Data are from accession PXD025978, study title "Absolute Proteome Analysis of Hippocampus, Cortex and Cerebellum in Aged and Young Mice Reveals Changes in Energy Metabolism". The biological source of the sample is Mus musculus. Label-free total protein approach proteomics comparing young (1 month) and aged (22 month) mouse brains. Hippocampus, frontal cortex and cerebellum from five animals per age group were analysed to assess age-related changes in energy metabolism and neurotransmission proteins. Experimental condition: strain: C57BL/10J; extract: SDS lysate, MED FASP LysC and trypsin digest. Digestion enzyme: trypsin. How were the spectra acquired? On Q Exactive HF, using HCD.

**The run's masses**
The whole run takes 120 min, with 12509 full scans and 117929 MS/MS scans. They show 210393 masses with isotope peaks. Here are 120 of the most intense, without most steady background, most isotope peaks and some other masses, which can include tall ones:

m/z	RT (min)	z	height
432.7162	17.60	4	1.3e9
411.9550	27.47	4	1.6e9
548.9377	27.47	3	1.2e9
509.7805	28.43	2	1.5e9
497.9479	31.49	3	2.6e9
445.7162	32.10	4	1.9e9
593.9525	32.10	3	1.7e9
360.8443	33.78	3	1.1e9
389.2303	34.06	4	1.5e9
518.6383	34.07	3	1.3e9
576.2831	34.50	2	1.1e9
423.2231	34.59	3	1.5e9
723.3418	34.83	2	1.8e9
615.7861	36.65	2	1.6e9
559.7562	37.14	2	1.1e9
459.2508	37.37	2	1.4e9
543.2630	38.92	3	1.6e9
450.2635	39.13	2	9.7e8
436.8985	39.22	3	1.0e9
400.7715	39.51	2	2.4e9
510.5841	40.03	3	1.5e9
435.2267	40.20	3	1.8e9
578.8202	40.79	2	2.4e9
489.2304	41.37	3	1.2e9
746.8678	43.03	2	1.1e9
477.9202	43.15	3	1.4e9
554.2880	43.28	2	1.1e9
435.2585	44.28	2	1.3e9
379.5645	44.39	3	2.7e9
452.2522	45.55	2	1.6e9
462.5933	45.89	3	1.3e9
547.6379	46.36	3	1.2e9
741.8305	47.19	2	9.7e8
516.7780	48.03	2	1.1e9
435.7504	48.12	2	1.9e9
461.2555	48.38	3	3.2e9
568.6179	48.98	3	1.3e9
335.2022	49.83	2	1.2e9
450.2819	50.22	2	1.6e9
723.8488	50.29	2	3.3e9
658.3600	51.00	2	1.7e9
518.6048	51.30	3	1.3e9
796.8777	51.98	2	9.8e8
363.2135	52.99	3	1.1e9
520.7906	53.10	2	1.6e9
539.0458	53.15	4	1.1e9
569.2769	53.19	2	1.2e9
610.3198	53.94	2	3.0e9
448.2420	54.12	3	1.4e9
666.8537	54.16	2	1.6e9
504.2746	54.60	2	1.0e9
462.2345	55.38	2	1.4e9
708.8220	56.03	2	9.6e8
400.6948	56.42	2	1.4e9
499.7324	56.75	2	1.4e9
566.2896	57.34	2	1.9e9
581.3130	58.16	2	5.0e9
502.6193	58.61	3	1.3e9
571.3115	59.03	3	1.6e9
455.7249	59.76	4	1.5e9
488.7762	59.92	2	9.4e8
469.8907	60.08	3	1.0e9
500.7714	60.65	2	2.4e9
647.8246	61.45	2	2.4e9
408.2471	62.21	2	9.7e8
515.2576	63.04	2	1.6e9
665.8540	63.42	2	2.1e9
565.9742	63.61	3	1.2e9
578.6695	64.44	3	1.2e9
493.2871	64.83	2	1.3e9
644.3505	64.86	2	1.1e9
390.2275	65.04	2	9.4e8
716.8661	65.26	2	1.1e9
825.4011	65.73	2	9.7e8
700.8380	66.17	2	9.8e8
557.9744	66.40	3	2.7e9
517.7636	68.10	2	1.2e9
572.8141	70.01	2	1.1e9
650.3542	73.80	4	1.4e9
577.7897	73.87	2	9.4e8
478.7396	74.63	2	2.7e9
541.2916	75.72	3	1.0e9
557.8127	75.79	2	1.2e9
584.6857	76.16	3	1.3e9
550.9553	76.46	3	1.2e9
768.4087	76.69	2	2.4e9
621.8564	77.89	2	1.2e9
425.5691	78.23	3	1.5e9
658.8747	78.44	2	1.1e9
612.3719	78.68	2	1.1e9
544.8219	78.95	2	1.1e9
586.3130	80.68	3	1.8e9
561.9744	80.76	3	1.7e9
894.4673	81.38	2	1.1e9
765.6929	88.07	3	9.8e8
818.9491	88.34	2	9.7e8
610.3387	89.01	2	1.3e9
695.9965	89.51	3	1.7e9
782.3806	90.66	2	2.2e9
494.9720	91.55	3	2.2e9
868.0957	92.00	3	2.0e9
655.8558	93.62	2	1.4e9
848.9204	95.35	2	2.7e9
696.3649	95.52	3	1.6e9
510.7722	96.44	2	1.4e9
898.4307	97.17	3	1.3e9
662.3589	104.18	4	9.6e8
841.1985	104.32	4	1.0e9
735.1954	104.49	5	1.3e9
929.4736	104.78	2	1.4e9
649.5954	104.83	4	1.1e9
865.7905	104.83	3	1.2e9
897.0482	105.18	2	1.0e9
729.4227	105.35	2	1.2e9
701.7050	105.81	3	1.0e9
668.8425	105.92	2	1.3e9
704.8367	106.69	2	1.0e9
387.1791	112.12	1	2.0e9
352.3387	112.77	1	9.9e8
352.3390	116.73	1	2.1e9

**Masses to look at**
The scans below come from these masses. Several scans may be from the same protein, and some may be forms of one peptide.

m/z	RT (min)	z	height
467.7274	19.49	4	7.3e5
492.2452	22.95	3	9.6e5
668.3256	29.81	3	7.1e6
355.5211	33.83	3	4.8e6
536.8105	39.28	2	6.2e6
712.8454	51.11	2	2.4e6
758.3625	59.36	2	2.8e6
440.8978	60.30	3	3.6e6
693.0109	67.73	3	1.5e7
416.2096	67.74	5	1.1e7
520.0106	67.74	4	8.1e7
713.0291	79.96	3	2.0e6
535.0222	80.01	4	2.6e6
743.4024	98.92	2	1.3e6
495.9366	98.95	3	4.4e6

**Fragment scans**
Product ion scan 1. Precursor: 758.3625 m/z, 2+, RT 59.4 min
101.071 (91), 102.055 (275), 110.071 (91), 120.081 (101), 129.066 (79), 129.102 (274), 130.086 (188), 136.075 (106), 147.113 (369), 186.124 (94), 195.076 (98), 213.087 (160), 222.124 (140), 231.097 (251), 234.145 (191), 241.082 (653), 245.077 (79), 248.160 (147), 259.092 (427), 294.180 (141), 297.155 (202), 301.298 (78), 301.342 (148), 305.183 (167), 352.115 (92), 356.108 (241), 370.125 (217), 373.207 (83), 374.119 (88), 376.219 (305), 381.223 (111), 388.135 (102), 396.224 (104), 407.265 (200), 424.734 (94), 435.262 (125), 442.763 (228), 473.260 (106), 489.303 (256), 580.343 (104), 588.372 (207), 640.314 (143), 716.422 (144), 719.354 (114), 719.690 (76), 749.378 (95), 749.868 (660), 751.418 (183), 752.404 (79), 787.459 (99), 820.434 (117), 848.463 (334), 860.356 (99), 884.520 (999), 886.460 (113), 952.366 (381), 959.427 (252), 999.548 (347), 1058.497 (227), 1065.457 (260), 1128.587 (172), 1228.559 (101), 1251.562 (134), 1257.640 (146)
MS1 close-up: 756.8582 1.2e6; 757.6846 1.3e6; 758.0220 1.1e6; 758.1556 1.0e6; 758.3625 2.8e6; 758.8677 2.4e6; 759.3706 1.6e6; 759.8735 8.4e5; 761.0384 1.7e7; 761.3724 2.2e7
ID: EEEEDPAQVLAASK
Conf.: 99%
Competing matches: n/a
Source protein: Ubiquitin carboxyl-terminal hydrolase MINDY-2 (Mindy2, Q6PDI6)
Ion assignments: 101.07 [immonium Q], 102.06 [a1], 129.10 [y1-H2O], 130.09 [y1-NH3], 147.11 [y1], 213.09 [DP internal], 231.10 [a2], 234.15 [y2], 241.08 [b2-H2O], 245.08 [ED internal], 259.09 [b2], 297.16 [PAQ internal], 305.18 [y3], 356.11 [EED-H2O internal], 370.13 [b3-H2O], 374.12 [EED internal], 376.22 [y4], 388.14 [b3], 396.22 [PAQV internal], 442.76 [y9^2], 489.30 [y5], 580.34 [PAQVLA internal], 588.37 [y6], 787.46 [y8], 884.52 [y9], 999.55 [y10], 1128.59 [y11], 1257.64 [y12]

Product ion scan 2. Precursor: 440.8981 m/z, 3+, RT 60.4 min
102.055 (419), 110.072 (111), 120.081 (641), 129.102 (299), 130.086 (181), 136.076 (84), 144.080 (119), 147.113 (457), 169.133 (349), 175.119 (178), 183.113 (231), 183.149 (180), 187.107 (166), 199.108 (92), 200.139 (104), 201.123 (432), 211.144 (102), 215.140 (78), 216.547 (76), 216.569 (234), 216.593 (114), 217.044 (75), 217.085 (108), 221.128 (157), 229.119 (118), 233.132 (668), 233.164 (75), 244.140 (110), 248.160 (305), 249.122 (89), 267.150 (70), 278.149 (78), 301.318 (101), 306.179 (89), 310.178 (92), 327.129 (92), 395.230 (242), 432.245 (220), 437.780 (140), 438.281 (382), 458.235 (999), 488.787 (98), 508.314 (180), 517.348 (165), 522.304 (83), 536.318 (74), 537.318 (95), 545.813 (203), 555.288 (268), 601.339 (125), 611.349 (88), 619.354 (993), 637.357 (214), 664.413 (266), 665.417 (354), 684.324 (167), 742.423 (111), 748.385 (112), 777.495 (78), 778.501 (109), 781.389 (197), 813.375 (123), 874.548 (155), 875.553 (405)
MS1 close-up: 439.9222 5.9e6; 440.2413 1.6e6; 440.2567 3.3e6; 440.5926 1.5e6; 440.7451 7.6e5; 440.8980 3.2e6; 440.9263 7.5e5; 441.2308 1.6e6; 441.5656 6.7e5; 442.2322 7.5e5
ID: SRVDPEELFTK
Conf.: 99%
Competing matches: n/a
Source protein: Serine/threonine-protein kinase 25 (Stk25, Q9Z2W1)
Ion assignments: 102.06 [immonium E], 120.08 [immonium F], 129.10 [y1-H2O], 130.09 [y1-NH3], 147.11 [y1], 244.14 [b2], 248.16 [y2], 278.15 [b5^2], 310.18 [y5-H2O^2], 395.23 [y3], 458.24 [b4], 508.31 [y4], 555.29 [b5], 637.36 [y5], 684.32 [b6], 748.39 [y6-H2O], 813.38 [b7]

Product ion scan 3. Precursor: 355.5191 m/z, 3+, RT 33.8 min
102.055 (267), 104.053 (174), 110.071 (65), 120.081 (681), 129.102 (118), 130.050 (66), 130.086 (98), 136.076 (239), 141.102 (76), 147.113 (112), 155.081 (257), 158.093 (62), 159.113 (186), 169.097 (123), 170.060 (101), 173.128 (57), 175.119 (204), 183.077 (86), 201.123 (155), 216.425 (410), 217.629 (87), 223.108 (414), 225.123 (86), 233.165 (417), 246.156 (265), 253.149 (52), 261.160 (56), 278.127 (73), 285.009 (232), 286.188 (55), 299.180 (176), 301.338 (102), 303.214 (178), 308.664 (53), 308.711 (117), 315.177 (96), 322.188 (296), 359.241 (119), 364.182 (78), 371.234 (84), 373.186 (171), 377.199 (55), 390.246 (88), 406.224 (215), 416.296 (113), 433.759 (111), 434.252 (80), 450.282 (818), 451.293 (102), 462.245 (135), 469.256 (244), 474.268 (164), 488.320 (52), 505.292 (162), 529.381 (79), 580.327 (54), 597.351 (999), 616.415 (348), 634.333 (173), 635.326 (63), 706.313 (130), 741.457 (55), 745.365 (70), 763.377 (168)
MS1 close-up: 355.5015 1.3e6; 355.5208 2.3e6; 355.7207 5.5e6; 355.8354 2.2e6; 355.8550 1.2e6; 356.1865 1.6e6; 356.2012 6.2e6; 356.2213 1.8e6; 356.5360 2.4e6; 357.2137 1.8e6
ID: GRTFEDIAR
Conf.: 90%
Competing matches: n/a
Source protein: Solute carrier family 2, facilitated glucose transporter member 3 (Slc2a3, P32037)
Ion assignments: 102.06 [immonium E], 120.08 [immonium F], 158.09 [b3^2], 175.12 [y1], 246.16 [y2], 315.18 [b3], 359.24 [y3], 434.25 [a4], 462.25 [b4], 474.27 [y4], 706.31 [b6]

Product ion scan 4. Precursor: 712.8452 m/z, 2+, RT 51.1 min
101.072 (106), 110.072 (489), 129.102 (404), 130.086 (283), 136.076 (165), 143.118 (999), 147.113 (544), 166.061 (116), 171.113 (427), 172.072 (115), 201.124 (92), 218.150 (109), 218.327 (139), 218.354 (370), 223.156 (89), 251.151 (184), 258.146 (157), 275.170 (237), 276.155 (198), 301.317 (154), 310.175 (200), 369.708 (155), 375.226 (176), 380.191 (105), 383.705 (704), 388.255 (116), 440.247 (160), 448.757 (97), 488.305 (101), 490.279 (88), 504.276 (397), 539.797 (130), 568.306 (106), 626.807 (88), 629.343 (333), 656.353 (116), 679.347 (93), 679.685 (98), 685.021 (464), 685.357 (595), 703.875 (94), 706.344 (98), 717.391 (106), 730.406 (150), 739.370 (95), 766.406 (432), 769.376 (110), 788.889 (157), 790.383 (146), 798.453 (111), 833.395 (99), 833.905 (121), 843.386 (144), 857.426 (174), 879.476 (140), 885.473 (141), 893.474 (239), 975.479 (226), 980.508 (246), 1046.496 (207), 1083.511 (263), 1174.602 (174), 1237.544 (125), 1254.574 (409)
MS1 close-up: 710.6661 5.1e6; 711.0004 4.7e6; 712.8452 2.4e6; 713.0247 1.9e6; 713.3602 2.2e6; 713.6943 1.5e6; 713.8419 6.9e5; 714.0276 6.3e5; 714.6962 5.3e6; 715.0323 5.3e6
ID: AVGNCSYNQLVEK
Conf.: 99%
Competing matches: n/a
Source protein: Ubiquitin carboxyl-terminal hydrolase MINDY-2 (Mindy2, Q6PDI6)
Ion assignments: 101.07 [immonium Q], 129.10 [y1-H2O], 130.09 [y1-NH3], 136.08 [immonium Y], 143.12 [a2], 147.11 [y1], 171.11 [b2], 258.15 [y2-H2O], 276.16 [y2], 375.23 [y3], 488.31 [y4], 730.41 [y6], 893.47 [y7], 980.51 [y8], 1083.51 [y9], 1237.54 [y11-NH3], 1254.57 [y11]

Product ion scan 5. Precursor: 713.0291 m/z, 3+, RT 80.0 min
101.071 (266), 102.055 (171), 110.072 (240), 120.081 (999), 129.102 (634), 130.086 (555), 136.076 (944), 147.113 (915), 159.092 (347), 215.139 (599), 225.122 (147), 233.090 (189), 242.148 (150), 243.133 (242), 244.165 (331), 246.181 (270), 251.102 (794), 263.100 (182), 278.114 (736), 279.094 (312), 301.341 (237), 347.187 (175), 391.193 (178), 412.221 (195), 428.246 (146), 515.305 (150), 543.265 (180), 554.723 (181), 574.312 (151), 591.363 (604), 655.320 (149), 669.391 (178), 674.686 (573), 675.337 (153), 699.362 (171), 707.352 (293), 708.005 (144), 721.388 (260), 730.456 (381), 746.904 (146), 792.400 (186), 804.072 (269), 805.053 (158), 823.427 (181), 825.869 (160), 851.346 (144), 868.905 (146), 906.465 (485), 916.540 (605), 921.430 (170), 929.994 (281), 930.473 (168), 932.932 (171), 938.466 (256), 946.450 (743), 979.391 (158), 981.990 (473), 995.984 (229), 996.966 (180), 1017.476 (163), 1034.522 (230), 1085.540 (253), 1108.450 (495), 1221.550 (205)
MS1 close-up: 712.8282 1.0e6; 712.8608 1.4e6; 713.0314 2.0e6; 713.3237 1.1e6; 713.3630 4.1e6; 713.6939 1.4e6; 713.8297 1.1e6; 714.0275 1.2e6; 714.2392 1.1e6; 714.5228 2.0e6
ID: DYADRETQELWSRLQVK
Conf.: 99%
Competing matches: n/a
Source protein: Fructosamine-3-kinase (Fn3k, Q9ER35)
Ion assignments: 101.07 [immonium Q], 102.06 [immonium E], 129.10 [y1-H2O], 130.09 [y1-NH3], 136.08 [immonium Y], 147.11 [y1], 159.09 [immonium W], 215.14 [EL-CO internal], 225.12 [EL-H2O internal], 242.15 [LQ internal], 243.13 [EL internal], 244.17 [y4^2], 246.18 [y2], 251.10 [a2], 279.09 [b2], 515.31 [y8^2], 554.72 [b9^2], 674.69 [y16^3], 707.35 [prec-NH3^3], 730.46 [y6], 825.87 [b13^2], 851.35 [b7], 916.54 [y7], 929.99 [y15^2], 946.45 [b15^2], 995.98 [b16^2], 1108.45 [b9], 1221.55 [b10]

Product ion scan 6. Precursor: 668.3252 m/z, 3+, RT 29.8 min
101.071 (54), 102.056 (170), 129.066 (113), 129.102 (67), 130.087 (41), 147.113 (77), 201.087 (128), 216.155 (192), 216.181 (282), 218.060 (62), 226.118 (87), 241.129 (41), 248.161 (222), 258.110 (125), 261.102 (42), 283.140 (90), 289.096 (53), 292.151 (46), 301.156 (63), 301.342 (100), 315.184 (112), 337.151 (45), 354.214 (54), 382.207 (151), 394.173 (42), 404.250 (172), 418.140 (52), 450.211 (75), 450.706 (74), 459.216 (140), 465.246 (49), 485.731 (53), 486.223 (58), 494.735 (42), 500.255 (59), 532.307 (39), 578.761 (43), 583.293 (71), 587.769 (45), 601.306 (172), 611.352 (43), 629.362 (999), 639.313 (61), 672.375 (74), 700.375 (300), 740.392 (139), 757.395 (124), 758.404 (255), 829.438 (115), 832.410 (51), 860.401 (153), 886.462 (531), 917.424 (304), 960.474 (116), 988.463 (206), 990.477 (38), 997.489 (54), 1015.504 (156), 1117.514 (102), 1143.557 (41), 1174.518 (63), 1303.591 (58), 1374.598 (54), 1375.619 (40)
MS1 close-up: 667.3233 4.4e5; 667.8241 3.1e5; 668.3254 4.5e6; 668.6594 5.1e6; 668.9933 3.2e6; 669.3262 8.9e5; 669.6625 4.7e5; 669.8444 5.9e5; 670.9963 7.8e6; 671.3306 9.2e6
ID: TRQNTVGCGAEGAEPQGVTK
Conf.: 99%
Competing matches: n/a
Source protein: Fructosamine-3-kinase (Fn3k, Q9ER35)
Ion assignments: 101.07 [immonium Q], 102.06 [immonium E], 129.07 [GA internal], 129.10 [y1-H2O], 130.09 [y1-NH3], 147.11 [y1], 201.09 [AE internal], 218.06 [GCG internal], 226.12 [PQ internal], 241.13 [b2-NH3], 248.16 [y2], 258.11 [GAE internal], 283.14 [PQG internal], 289.10 [GCGA internal], 292.15 [b5-H2O^2], 301.16 [b5^2], 315.18 [y6^2], 382.21 [PQGV internal], 404.25 [y4], 450.21 [b9-H2O^2], 450.71 [b9-NH3^2], 459.22 [b9^2], 485.73 [b10-H2O^2], 486.22 [b10-NH3^2], 494.74 [b10^2], 500.26 [b4], 532.31 [y5], 578.76 [b12-H2O^2], 583.29 [b5-H2O], 587.77 [b12^2], 601.31 [b5], 611.35 [y6-H2O], 629.36 [y6], 672.38 [a6], 700.38 [b6], 740.39 [y7-H2O], 757.40 [b7], 758.40 [y7], 829.44 [y8], 832.41 [a8], 860.40 [b8], 886.46 [y9], 917.42 [b9], 960.47 [a10], 988.46 [b10], 997.49 [y10-H2O], 1015.50 [y10], 1117.51 [b11], 1143.56 [y12], 1174.52 [b12], 1303.59 [y14], 1374.60 [b14]

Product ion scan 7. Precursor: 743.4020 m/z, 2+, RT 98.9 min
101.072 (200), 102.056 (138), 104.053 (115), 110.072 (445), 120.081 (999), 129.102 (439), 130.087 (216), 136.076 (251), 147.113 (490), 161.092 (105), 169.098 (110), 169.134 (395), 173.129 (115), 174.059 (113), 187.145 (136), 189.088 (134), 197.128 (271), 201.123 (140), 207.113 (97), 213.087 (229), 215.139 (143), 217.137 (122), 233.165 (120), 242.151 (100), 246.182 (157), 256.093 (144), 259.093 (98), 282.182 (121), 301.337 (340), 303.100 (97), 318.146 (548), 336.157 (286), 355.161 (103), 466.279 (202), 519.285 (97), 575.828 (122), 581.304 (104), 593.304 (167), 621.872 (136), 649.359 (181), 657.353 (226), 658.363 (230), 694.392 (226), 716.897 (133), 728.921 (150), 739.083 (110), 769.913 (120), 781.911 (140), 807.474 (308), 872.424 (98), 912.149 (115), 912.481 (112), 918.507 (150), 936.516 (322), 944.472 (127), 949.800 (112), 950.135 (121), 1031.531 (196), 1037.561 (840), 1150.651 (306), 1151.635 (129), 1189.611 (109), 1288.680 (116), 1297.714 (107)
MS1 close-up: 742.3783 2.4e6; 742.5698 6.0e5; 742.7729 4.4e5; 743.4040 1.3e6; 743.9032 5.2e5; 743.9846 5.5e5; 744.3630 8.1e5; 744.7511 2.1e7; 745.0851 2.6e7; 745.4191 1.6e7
ID: TSFLTELIDRYK
Conf.: 99%
Competing matches: n/a
Source protein: Serine/threonine-protein kinase 25 (Stk25, Q9Z2W1)
Ion assignments: 102.06 [immonium E], 120.08 [immonium F], 129.10 [y1-H2O], 130.09 [y1-NH3], 136.08 [immonium Y], 147.11 [y1], 161.09 [a2], 187.15 [LT-CO internal], 189.09 [b2], 197.13 [LT-H2O internal], 215.14 [LT internal], 318.15 [b3-H2O], 336.16 [b3], 466.28 [y3], 519.29 [y8^2], 575.83 [y9^2], 581.30 [y4], 649.36 [y10^2], 694.39 [y5], 807.47 [y6], 918.51 [y7-H2O], 936.52 [y7], 1037.56 [y8], 1150.65 [y9], 1297.71 [y10]

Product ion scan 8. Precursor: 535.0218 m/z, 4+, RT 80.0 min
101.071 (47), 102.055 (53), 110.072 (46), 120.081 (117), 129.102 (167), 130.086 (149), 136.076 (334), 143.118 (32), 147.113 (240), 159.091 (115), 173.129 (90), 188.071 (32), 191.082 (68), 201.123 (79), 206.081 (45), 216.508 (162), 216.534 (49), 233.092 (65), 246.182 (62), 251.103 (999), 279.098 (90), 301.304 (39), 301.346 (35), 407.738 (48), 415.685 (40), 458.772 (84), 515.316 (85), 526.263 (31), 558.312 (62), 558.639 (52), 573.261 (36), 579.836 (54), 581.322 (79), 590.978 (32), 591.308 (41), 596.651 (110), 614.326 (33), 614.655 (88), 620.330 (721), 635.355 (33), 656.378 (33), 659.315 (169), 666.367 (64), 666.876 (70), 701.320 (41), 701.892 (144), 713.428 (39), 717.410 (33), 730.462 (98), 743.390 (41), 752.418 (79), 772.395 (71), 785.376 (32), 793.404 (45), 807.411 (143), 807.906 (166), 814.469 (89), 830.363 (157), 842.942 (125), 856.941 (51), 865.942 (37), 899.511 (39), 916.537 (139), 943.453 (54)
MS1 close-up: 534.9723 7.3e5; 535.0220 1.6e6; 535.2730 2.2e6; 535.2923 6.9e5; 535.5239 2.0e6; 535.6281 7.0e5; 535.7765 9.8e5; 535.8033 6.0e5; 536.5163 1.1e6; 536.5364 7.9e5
Same neutral mass as scan 5, in a different charge state and at about the same time. The peaks in common include scan 5's b2, y1, y2, y6, y7 and y8^2.
ID: DYADRETQELWSRLQVK
Conf.: 99%
Competing matches: n/a
Source protein: Fructosamine-3-kinase (Fn3k, Q9ER35)
Ion assignments: 101.07 [immonium Q], 102.06 [immonium E], 129.10 [y1-H2O], 130.09 [y1-NH3], 136.08 [immonium Y], 147.11 [y1], 159.09 [immonium W], 246.18 [y2], 251.10 [a2], 279.10 [b2], 458.77 [y7^2], 515.32 [y8^2], 558.31 [y13^3], 579.84 [y9^2], 596.65 [y14^3], 620.33 [y15^3], 635.36 [y10-NH3^2], 713.43 [y6-NH3], 730.46 [y6], 899.51 [y7-NH3], 916.54 [y7]

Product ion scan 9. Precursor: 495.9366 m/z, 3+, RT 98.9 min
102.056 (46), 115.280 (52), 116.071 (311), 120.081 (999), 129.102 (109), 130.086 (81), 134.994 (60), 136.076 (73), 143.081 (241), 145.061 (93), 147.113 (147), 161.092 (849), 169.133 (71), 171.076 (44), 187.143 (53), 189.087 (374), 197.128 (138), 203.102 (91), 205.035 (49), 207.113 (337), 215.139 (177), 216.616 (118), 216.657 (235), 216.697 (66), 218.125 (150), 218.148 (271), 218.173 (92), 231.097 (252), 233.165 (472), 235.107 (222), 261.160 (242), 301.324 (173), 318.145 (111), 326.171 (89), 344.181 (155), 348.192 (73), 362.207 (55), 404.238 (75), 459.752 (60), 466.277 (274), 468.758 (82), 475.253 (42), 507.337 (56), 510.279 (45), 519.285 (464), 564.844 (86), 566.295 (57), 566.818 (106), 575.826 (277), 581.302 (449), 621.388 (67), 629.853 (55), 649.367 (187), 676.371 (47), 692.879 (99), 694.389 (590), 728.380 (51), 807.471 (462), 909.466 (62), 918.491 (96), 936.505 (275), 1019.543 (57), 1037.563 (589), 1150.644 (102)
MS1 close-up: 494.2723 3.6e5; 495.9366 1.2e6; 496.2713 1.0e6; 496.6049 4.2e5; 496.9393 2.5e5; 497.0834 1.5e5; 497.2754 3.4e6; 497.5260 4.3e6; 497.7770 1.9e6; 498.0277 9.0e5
The same neutral mass as scan 7, in a different charge state and at about the same time. Shared peaks include that scan's y5, y6, y7, y8, y8^2, y9, y9^2 and y10^2.
ID: TSFLTELIDRYK
Conf.: 99%
Competing matches: n/a
Source protein: Serine/threonine-protein kinase 25 (Stk25, Q9Z2W1)
Ion assignments: 102.06 [immonium E], 120.08 [immonium F], 129.10 [y1-H2O], 130.09 [y1-NH3], 136.08 [immonium Y], 147.11 [y1], 161.09 [a2], 171.08 [b2-H2O], 187.14 [LT-CO internal], 189.09 [b2], 197.13 [LT-H2O internal], 203.10 [TE-CO internal], 207.11 [SF-CO internal], 215.14 [LT internal], 231.10 [TE internal], 233.17 [FL-CO internal], 235.11 [SF internal], 261.16 [FL internal], 318.15 [b3-H2O], 326.17 [LTE-H2O internal], 344.18 [LTE internal], 348.19 [SFL internal], 362.21 [FLT internal], 404.24 [y6^2], 459.75 [y7-H2O^2], 466.28 [y3], 468.76 [y7^2], 510.28 [y8-H2O^2], 519.29 [y8^2], 566.82 [y9-H2O^2], 575.83 [y9^2], 581.30 [y4], 649.37 [y10^2], 676.37 [y5-H2O], 692.88 [y11^2], 694.39 [y5], 807.47 [y6], 936.51 [y7], 1019.54 [y8-H2O], 1037.56 [y8], 1150.64 [y9]

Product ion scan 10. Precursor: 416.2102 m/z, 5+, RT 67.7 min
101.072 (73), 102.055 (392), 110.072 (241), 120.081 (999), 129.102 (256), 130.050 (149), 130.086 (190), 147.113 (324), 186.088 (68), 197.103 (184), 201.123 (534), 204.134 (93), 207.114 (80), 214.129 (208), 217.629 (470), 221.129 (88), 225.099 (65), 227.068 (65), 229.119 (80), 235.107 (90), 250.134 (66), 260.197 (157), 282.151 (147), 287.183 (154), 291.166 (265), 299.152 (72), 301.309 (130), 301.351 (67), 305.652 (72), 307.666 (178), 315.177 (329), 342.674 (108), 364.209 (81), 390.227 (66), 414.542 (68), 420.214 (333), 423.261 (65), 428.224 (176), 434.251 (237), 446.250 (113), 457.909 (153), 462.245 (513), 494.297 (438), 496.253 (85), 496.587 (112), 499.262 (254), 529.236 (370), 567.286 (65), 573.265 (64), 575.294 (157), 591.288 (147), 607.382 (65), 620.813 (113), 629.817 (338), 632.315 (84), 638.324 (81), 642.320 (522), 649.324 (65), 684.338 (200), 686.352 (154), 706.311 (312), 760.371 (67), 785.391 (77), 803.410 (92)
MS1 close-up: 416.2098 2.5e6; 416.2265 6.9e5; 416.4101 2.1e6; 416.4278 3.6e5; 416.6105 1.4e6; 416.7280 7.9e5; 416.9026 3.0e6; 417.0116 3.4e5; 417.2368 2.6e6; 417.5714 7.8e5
Relative to scan 3, the neutral mass is about 1012.48 Da heavier. Shared peaks include that scan's b3, b4 and b6.
ID: GRTFEDIARAFEGQAHSGK
Conf.: 99%
Competing matches: n/a
Source protein: Solute carrier family 2, facilitated glucose transporter member 3 (Slc2a3, P32037)
Ion assignments: 101.07 [immonium Q], 102.06 [immonium E], 110.07 [immonium H], 120.08 [immonium F], 129.10 [y1-H2O], 130.09 [y1-NH3], 147.11 [y1], 186.09 [GQ internal], 197.10 [b2-NH3], 201.12 [DI-CO internal], 204.13 [y2], 214.13 [b2], 225.10 [HS internal], 229.12 [DI internal], 250.13 [y5^2], 287.18 [a3], 291.17 [y3], 305.65 [y6-NH3^2], 315.18 [b3], 342.67 [y7^2], 420.21 [y12^3], 428.22 [y4], 434.25 [a4], 446.25 [ARAF internal], 457.91 [y13^3], 462.25 [b4], 496.25 [y14^3], 496.59 [y14^3 13C], 499.26 [y5], 591.29 [b5], 620.81 [y12-H2O^2], 629.82 [y12^2], 684.34 [y7], 686.35 [y13^2], 706.31 [b6]

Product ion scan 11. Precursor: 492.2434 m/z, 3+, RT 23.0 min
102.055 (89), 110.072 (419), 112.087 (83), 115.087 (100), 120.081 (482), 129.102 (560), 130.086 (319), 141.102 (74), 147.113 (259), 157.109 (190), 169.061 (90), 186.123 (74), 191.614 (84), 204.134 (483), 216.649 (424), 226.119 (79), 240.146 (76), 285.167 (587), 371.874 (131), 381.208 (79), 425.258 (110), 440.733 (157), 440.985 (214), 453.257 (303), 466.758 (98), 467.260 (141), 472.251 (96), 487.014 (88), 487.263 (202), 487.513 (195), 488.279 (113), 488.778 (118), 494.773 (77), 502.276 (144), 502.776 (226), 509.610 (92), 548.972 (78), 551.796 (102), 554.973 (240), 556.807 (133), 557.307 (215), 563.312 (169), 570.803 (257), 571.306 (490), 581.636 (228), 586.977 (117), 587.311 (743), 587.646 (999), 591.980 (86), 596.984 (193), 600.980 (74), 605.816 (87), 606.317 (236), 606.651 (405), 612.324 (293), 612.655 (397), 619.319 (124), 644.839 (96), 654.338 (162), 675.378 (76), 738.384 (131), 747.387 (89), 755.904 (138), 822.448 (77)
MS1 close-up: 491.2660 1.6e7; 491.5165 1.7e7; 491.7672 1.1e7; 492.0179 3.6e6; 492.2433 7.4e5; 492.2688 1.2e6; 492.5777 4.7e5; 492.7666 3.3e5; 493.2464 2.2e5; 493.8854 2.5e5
ID: EGGENIRVTEENK
Conf.: 90%
Competing matches: n/a
Source protein: NEDD4-like E3 ubiquitin-protein ligase WWP2 (Wwp2, Q9DBH0)
Ion assignments: 102.06 [a1], 112.09 [immonium R-NH3], 129.10 [y1-H2O], 130.09 [y1-NH3], 147.11 [y1], 169.06 [b2-H2O], 494.77 [y8^2], 551.80 [y9^2], 644.84 [y11^2]

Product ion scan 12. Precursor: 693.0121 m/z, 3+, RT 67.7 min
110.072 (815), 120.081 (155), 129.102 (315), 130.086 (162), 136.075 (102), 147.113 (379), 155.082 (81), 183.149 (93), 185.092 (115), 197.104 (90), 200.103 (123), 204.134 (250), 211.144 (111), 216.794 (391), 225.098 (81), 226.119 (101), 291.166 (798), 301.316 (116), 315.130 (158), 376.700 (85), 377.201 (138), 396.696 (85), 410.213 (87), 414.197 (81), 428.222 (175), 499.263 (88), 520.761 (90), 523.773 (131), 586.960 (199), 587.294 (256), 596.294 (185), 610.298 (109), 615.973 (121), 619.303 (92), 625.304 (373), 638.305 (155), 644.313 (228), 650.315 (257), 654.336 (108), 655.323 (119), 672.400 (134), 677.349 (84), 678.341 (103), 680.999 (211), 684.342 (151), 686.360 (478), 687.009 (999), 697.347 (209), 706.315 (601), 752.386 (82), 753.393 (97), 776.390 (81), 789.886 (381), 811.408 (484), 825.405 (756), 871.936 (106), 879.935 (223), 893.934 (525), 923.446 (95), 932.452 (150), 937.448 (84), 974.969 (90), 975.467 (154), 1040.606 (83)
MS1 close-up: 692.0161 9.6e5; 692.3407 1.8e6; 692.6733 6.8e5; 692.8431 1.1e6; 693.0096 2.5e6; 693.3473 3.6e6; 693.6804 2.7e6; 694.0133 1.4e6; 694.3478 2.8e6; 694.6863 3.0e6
Same neutral mass as scan 10, at another charge and at about the same time. Shared peaks include scan 10's b6, y1, y2, y3, y4, y5, y7 and y13^2.
ID: GRTFEDIARAFEGQAHSGK
Conf.: 99%
Competing matches: n/a
Source protein: Solute carrier family 2, facilitated glucose transporter member 3 (Slc2a3, P32037)
Ion assignments: 110.07 [immonium H], 120.08 [immonium F], 129.10 [y1-H2O], 130.09 [y1-NH3], 147.11 [y1], 197.10 [b2-NH3], 200.10 [QA internal], 204.13 [y2], 225.10 [HS internal], 291.17 [y3], 315.13 [EGQ internal], 410.21 [y4-H2O], 428.22 [y4], 499.26 [y5], 523.77 [b9^2], 610.30 [y6-NH3], 677.35 [y13-H2O^2], 684.34 [y7], 686.36 [y13^2], 687.01 [prec-H2O^3], 697.35 [b12^2], 706.32 [b6], 789.89 [b14^2], 825.41 [b15^2], 893.93 [b16^2], 923.45 [y17-H2O^2], 932.45 [y17^2], 937.45 [b17^2]

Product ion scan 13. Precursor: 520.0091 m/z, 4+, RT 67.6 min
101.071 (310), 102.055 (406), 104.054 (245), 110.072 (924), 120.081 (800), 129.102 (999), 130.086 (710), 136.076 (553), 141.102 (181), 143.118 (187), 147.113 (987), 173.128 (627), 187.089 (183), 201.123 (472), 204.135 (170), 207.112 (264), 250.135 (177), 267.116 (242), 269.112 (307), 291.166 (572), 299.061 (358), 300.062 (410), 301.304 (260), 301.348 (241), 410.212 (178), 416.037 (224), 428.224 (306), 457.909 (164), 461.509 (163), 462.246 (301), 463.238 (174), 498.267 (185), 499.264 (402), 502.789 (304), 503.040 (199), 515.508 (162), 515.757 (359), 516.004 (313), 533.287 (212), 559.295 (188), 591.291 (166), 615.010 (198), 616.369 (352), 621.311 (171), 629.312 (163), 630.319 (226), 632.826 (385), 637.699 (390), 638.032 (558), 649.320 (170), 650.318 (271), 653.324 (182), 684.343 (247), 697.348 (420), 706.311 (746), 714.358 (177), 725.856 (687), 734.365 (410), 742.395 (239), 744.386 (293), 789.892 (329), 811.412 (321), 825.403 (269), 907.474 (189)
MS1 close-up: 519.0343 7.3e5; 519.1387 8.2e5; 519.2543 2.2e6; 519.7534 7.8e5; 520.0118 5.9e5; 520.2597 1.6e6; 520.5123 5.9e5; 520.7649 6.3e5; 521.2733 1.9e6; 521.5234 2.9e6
The same neutral mass as scan 12, in a different charge state and at about the same time. Shared peaks include that scan's b14^2, b15^2, y1, y2, y3, y4, y5 and y7.
ID: GRTFEDIARAFEGQAHSGK
Conf.: 99%
Competing matches: n/a
Source protein: Solute carrier family 2, facilitated glucose transporter member 3 (Slc2a3, P32037)
Ion assignments: 101.07 [immonium Q], 102.06 [immonium E], 110.07 [immonium H], 120.08 [immonium F], 129.10 [y1-H2O], 130.09 [y1-NH3], 147.11 [y1], 204.14 [y2], 250.14 [y5^2], 291.17 [y3], 410.21 [y4-H2O], 428.22 [y4], 457.91 [y13^3], 462.25 [b4], 499.26 [y5], 515.51 [prec-H2O^4], 515.76 [prec-NH3^4], 516.00 [prec-NH3^4 13C], 559.30 [b10^2], 591.29 [b5], 621.31 [y12-NH3^2], 632.83 [b11^2], 684.34 [y7], 697.35 [b12^2], 706.31 [b6], 725.86 [b13^2], 789.89 [b14^2], 825.40 [b15^2]

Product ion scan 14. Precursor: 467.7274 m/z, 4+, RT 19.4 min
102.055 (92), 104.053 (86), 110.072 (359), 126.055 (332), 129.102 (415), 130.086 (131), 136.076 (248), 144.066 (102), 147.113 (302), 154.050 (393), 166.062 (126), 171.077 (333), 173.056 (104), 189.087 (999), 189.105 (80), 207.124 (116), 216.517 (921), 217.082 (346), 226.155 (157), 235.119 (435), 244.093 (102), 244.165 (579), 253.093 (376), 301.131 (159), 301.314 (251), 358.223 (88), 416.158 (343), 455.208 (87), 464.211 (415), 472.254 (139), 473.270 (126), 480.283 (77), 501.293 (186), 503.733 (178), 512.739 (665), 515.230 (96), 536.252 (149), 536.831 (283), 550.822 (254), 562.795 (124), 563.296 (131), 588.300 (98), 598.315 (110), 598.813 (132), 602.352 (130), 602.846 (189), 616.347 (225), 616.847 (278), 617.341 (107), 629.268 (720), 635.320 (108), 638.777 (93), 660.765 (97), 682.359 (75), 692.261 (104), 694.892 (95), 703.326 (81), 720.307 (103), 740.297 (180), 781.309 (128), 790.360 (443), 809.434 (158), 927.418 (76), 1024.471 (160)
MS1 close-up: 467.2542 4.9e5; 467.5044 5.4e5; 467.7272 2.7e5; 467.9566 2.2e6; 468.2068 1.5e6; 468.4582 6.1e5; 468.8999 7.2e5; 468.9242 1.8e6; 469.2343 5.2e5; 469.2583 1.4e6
ID: DGASSSPAASEVPSRGQHK
Conf.: 90%
Competing matches: n/a
Source protein: Ubiquitin carboxyl-terminal hydrolase MINDY-2 (Mindy2, Q6PDI6)
Ion assignments: 102.06 [immonium E], 110.07 [immonium H], 129.10 [y1-H2O], 130.09 [y1-NH3], 147.11 [y1], 173.06 [b2], 244.09 [b3], 562.80 [y10^2], 563.30 [y10^2 13C], 598.32 [y11^2], 598.81 [y11^2 13C], 682.36 [y13^2], 809.43 [y7]
Apparently also in the isolation window: SEGGVYHDPHSDDGTAPK [z=4] - 217.08 [b2], 244.17 [y2], 473.27 [y5], 588.30 [y6], 703.33 [y7], 790.36 [y8], 927.42 [y9], 1024.47 [y10]

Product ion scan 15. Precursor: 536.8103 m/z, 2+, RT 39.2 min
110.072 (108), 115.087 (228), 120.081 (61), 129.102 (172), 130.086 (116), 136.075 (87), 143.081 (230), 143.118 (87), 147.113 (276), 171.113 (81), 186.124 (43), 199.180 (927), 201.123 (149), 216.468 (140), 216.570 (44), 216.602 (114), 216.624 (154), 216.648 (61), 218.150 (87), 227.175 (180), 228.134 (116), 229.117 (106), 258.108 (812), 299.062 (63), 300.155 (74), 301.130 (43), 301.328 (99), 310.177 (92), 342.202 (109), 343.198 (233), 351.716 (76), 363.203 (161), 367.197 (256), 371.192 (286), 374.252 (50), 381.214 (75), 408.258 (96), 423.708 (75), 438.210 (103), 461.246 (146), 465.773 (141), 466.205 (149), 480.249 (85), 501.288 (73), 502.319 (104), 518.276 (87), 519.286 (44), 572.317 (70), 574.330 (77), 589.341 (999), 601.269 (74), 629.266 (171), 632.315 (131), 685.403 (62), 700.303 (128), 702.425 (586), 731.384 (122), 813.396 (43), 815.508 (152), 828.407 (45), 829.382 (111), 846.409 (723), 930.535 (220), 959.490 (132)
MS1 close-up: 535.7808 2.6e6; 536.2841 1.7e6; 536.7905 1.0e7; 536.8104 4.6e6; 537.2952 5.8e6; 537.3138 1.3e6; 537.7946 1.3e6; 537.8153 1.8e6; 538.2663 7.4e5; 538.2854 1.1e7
ID: AGELLFAVPR
Conf.: 55%
Competing matches: n/a
Source protein: N-lysine methyltransferase SETD6 (Setd6, Q9CWY3), if the peptide is right
Ion assignments: 120.08 [immonium F], 258.11 [b3], 300.16 [GEL internal], 343.20 [a4], 351.72 [y6^2], 371.19 [b4], 408.26 [y7^2], 501.29 [y9^2], 572.32 [y5-NH3], 589.34 [y5], 685.40 [y6-NH3], 702.43 [y6], 815.51 [y7]

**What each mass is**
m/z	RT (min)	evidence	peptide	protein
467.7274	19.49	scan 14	DGASSSPAASEVPSRGQHK	Mindy2
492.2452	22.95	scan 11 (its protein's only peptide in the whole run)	EGGENIRVTEENK	Wwp2 (rests on one peptide)
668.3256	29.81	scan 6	TRQNTVGCGAEGAEPQGVTK	Fn3k
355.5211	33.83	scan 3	GRTFEDIAR	Slc2a3
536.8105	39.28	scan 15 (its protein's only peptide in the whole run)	AGELLFAVPR (uncertain)	Setd6, if the peptide is right (rests on one peptide)
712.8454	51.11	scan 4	AVGNCSYNQLVEK	Mindy2
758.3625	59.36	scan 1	EEEEDPAQVLAASK	Mindy2
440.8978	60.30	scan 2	SRVDPEELFTK	Stk25
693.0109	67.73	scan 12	GRTFEDIARAFEGQAHSGK	Slc2a3
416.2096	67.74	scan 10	GRTFEDIARAFEGQAHSGK	Slc2a3
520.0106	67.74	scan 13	GRTFEDIARAFEGQAHSGK	Slc2a3
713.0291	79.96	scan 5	DYADRETQELWSRLQVK	Fn3k
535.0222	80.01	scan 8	DYADRETQELWSRLQVK	Fn3k
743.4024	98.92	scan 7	TSFLTELIDRYK	Stk25
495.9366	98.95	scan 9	TSFLTELIDRYK	Stk25

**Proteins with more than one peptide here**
- Scans 1, 4 and 14: 3 peptides of Ubiquitin carboxyl-terminal hydrolase MINDY-2 (Mindy2, Q6PDI6). These scans cover residues 77-95, 199-212 and 359-371 of its 601 residues.
- Scans 2, 7 and 9: 2 peptides of Serine/threonine-protein kinase 25 (Stk25, Q9Z2W1). These scans cover residues 12-22 and 277-288 of its 426 residues.
- Scans 3, 10, 12 and 13: 2 peptides of Solute carrier family 2, facilitated glucose transporter member 3 (Slc2a3, P32037). These scans cover residues 455-473 of its 493 residues.
- Scans 5, 6 and 8: 2 peptides of Fructosamine-3-kinase (Fn3k, Q9ER35). These scans cover residues 123-142 and 183-199 of its 309 residues.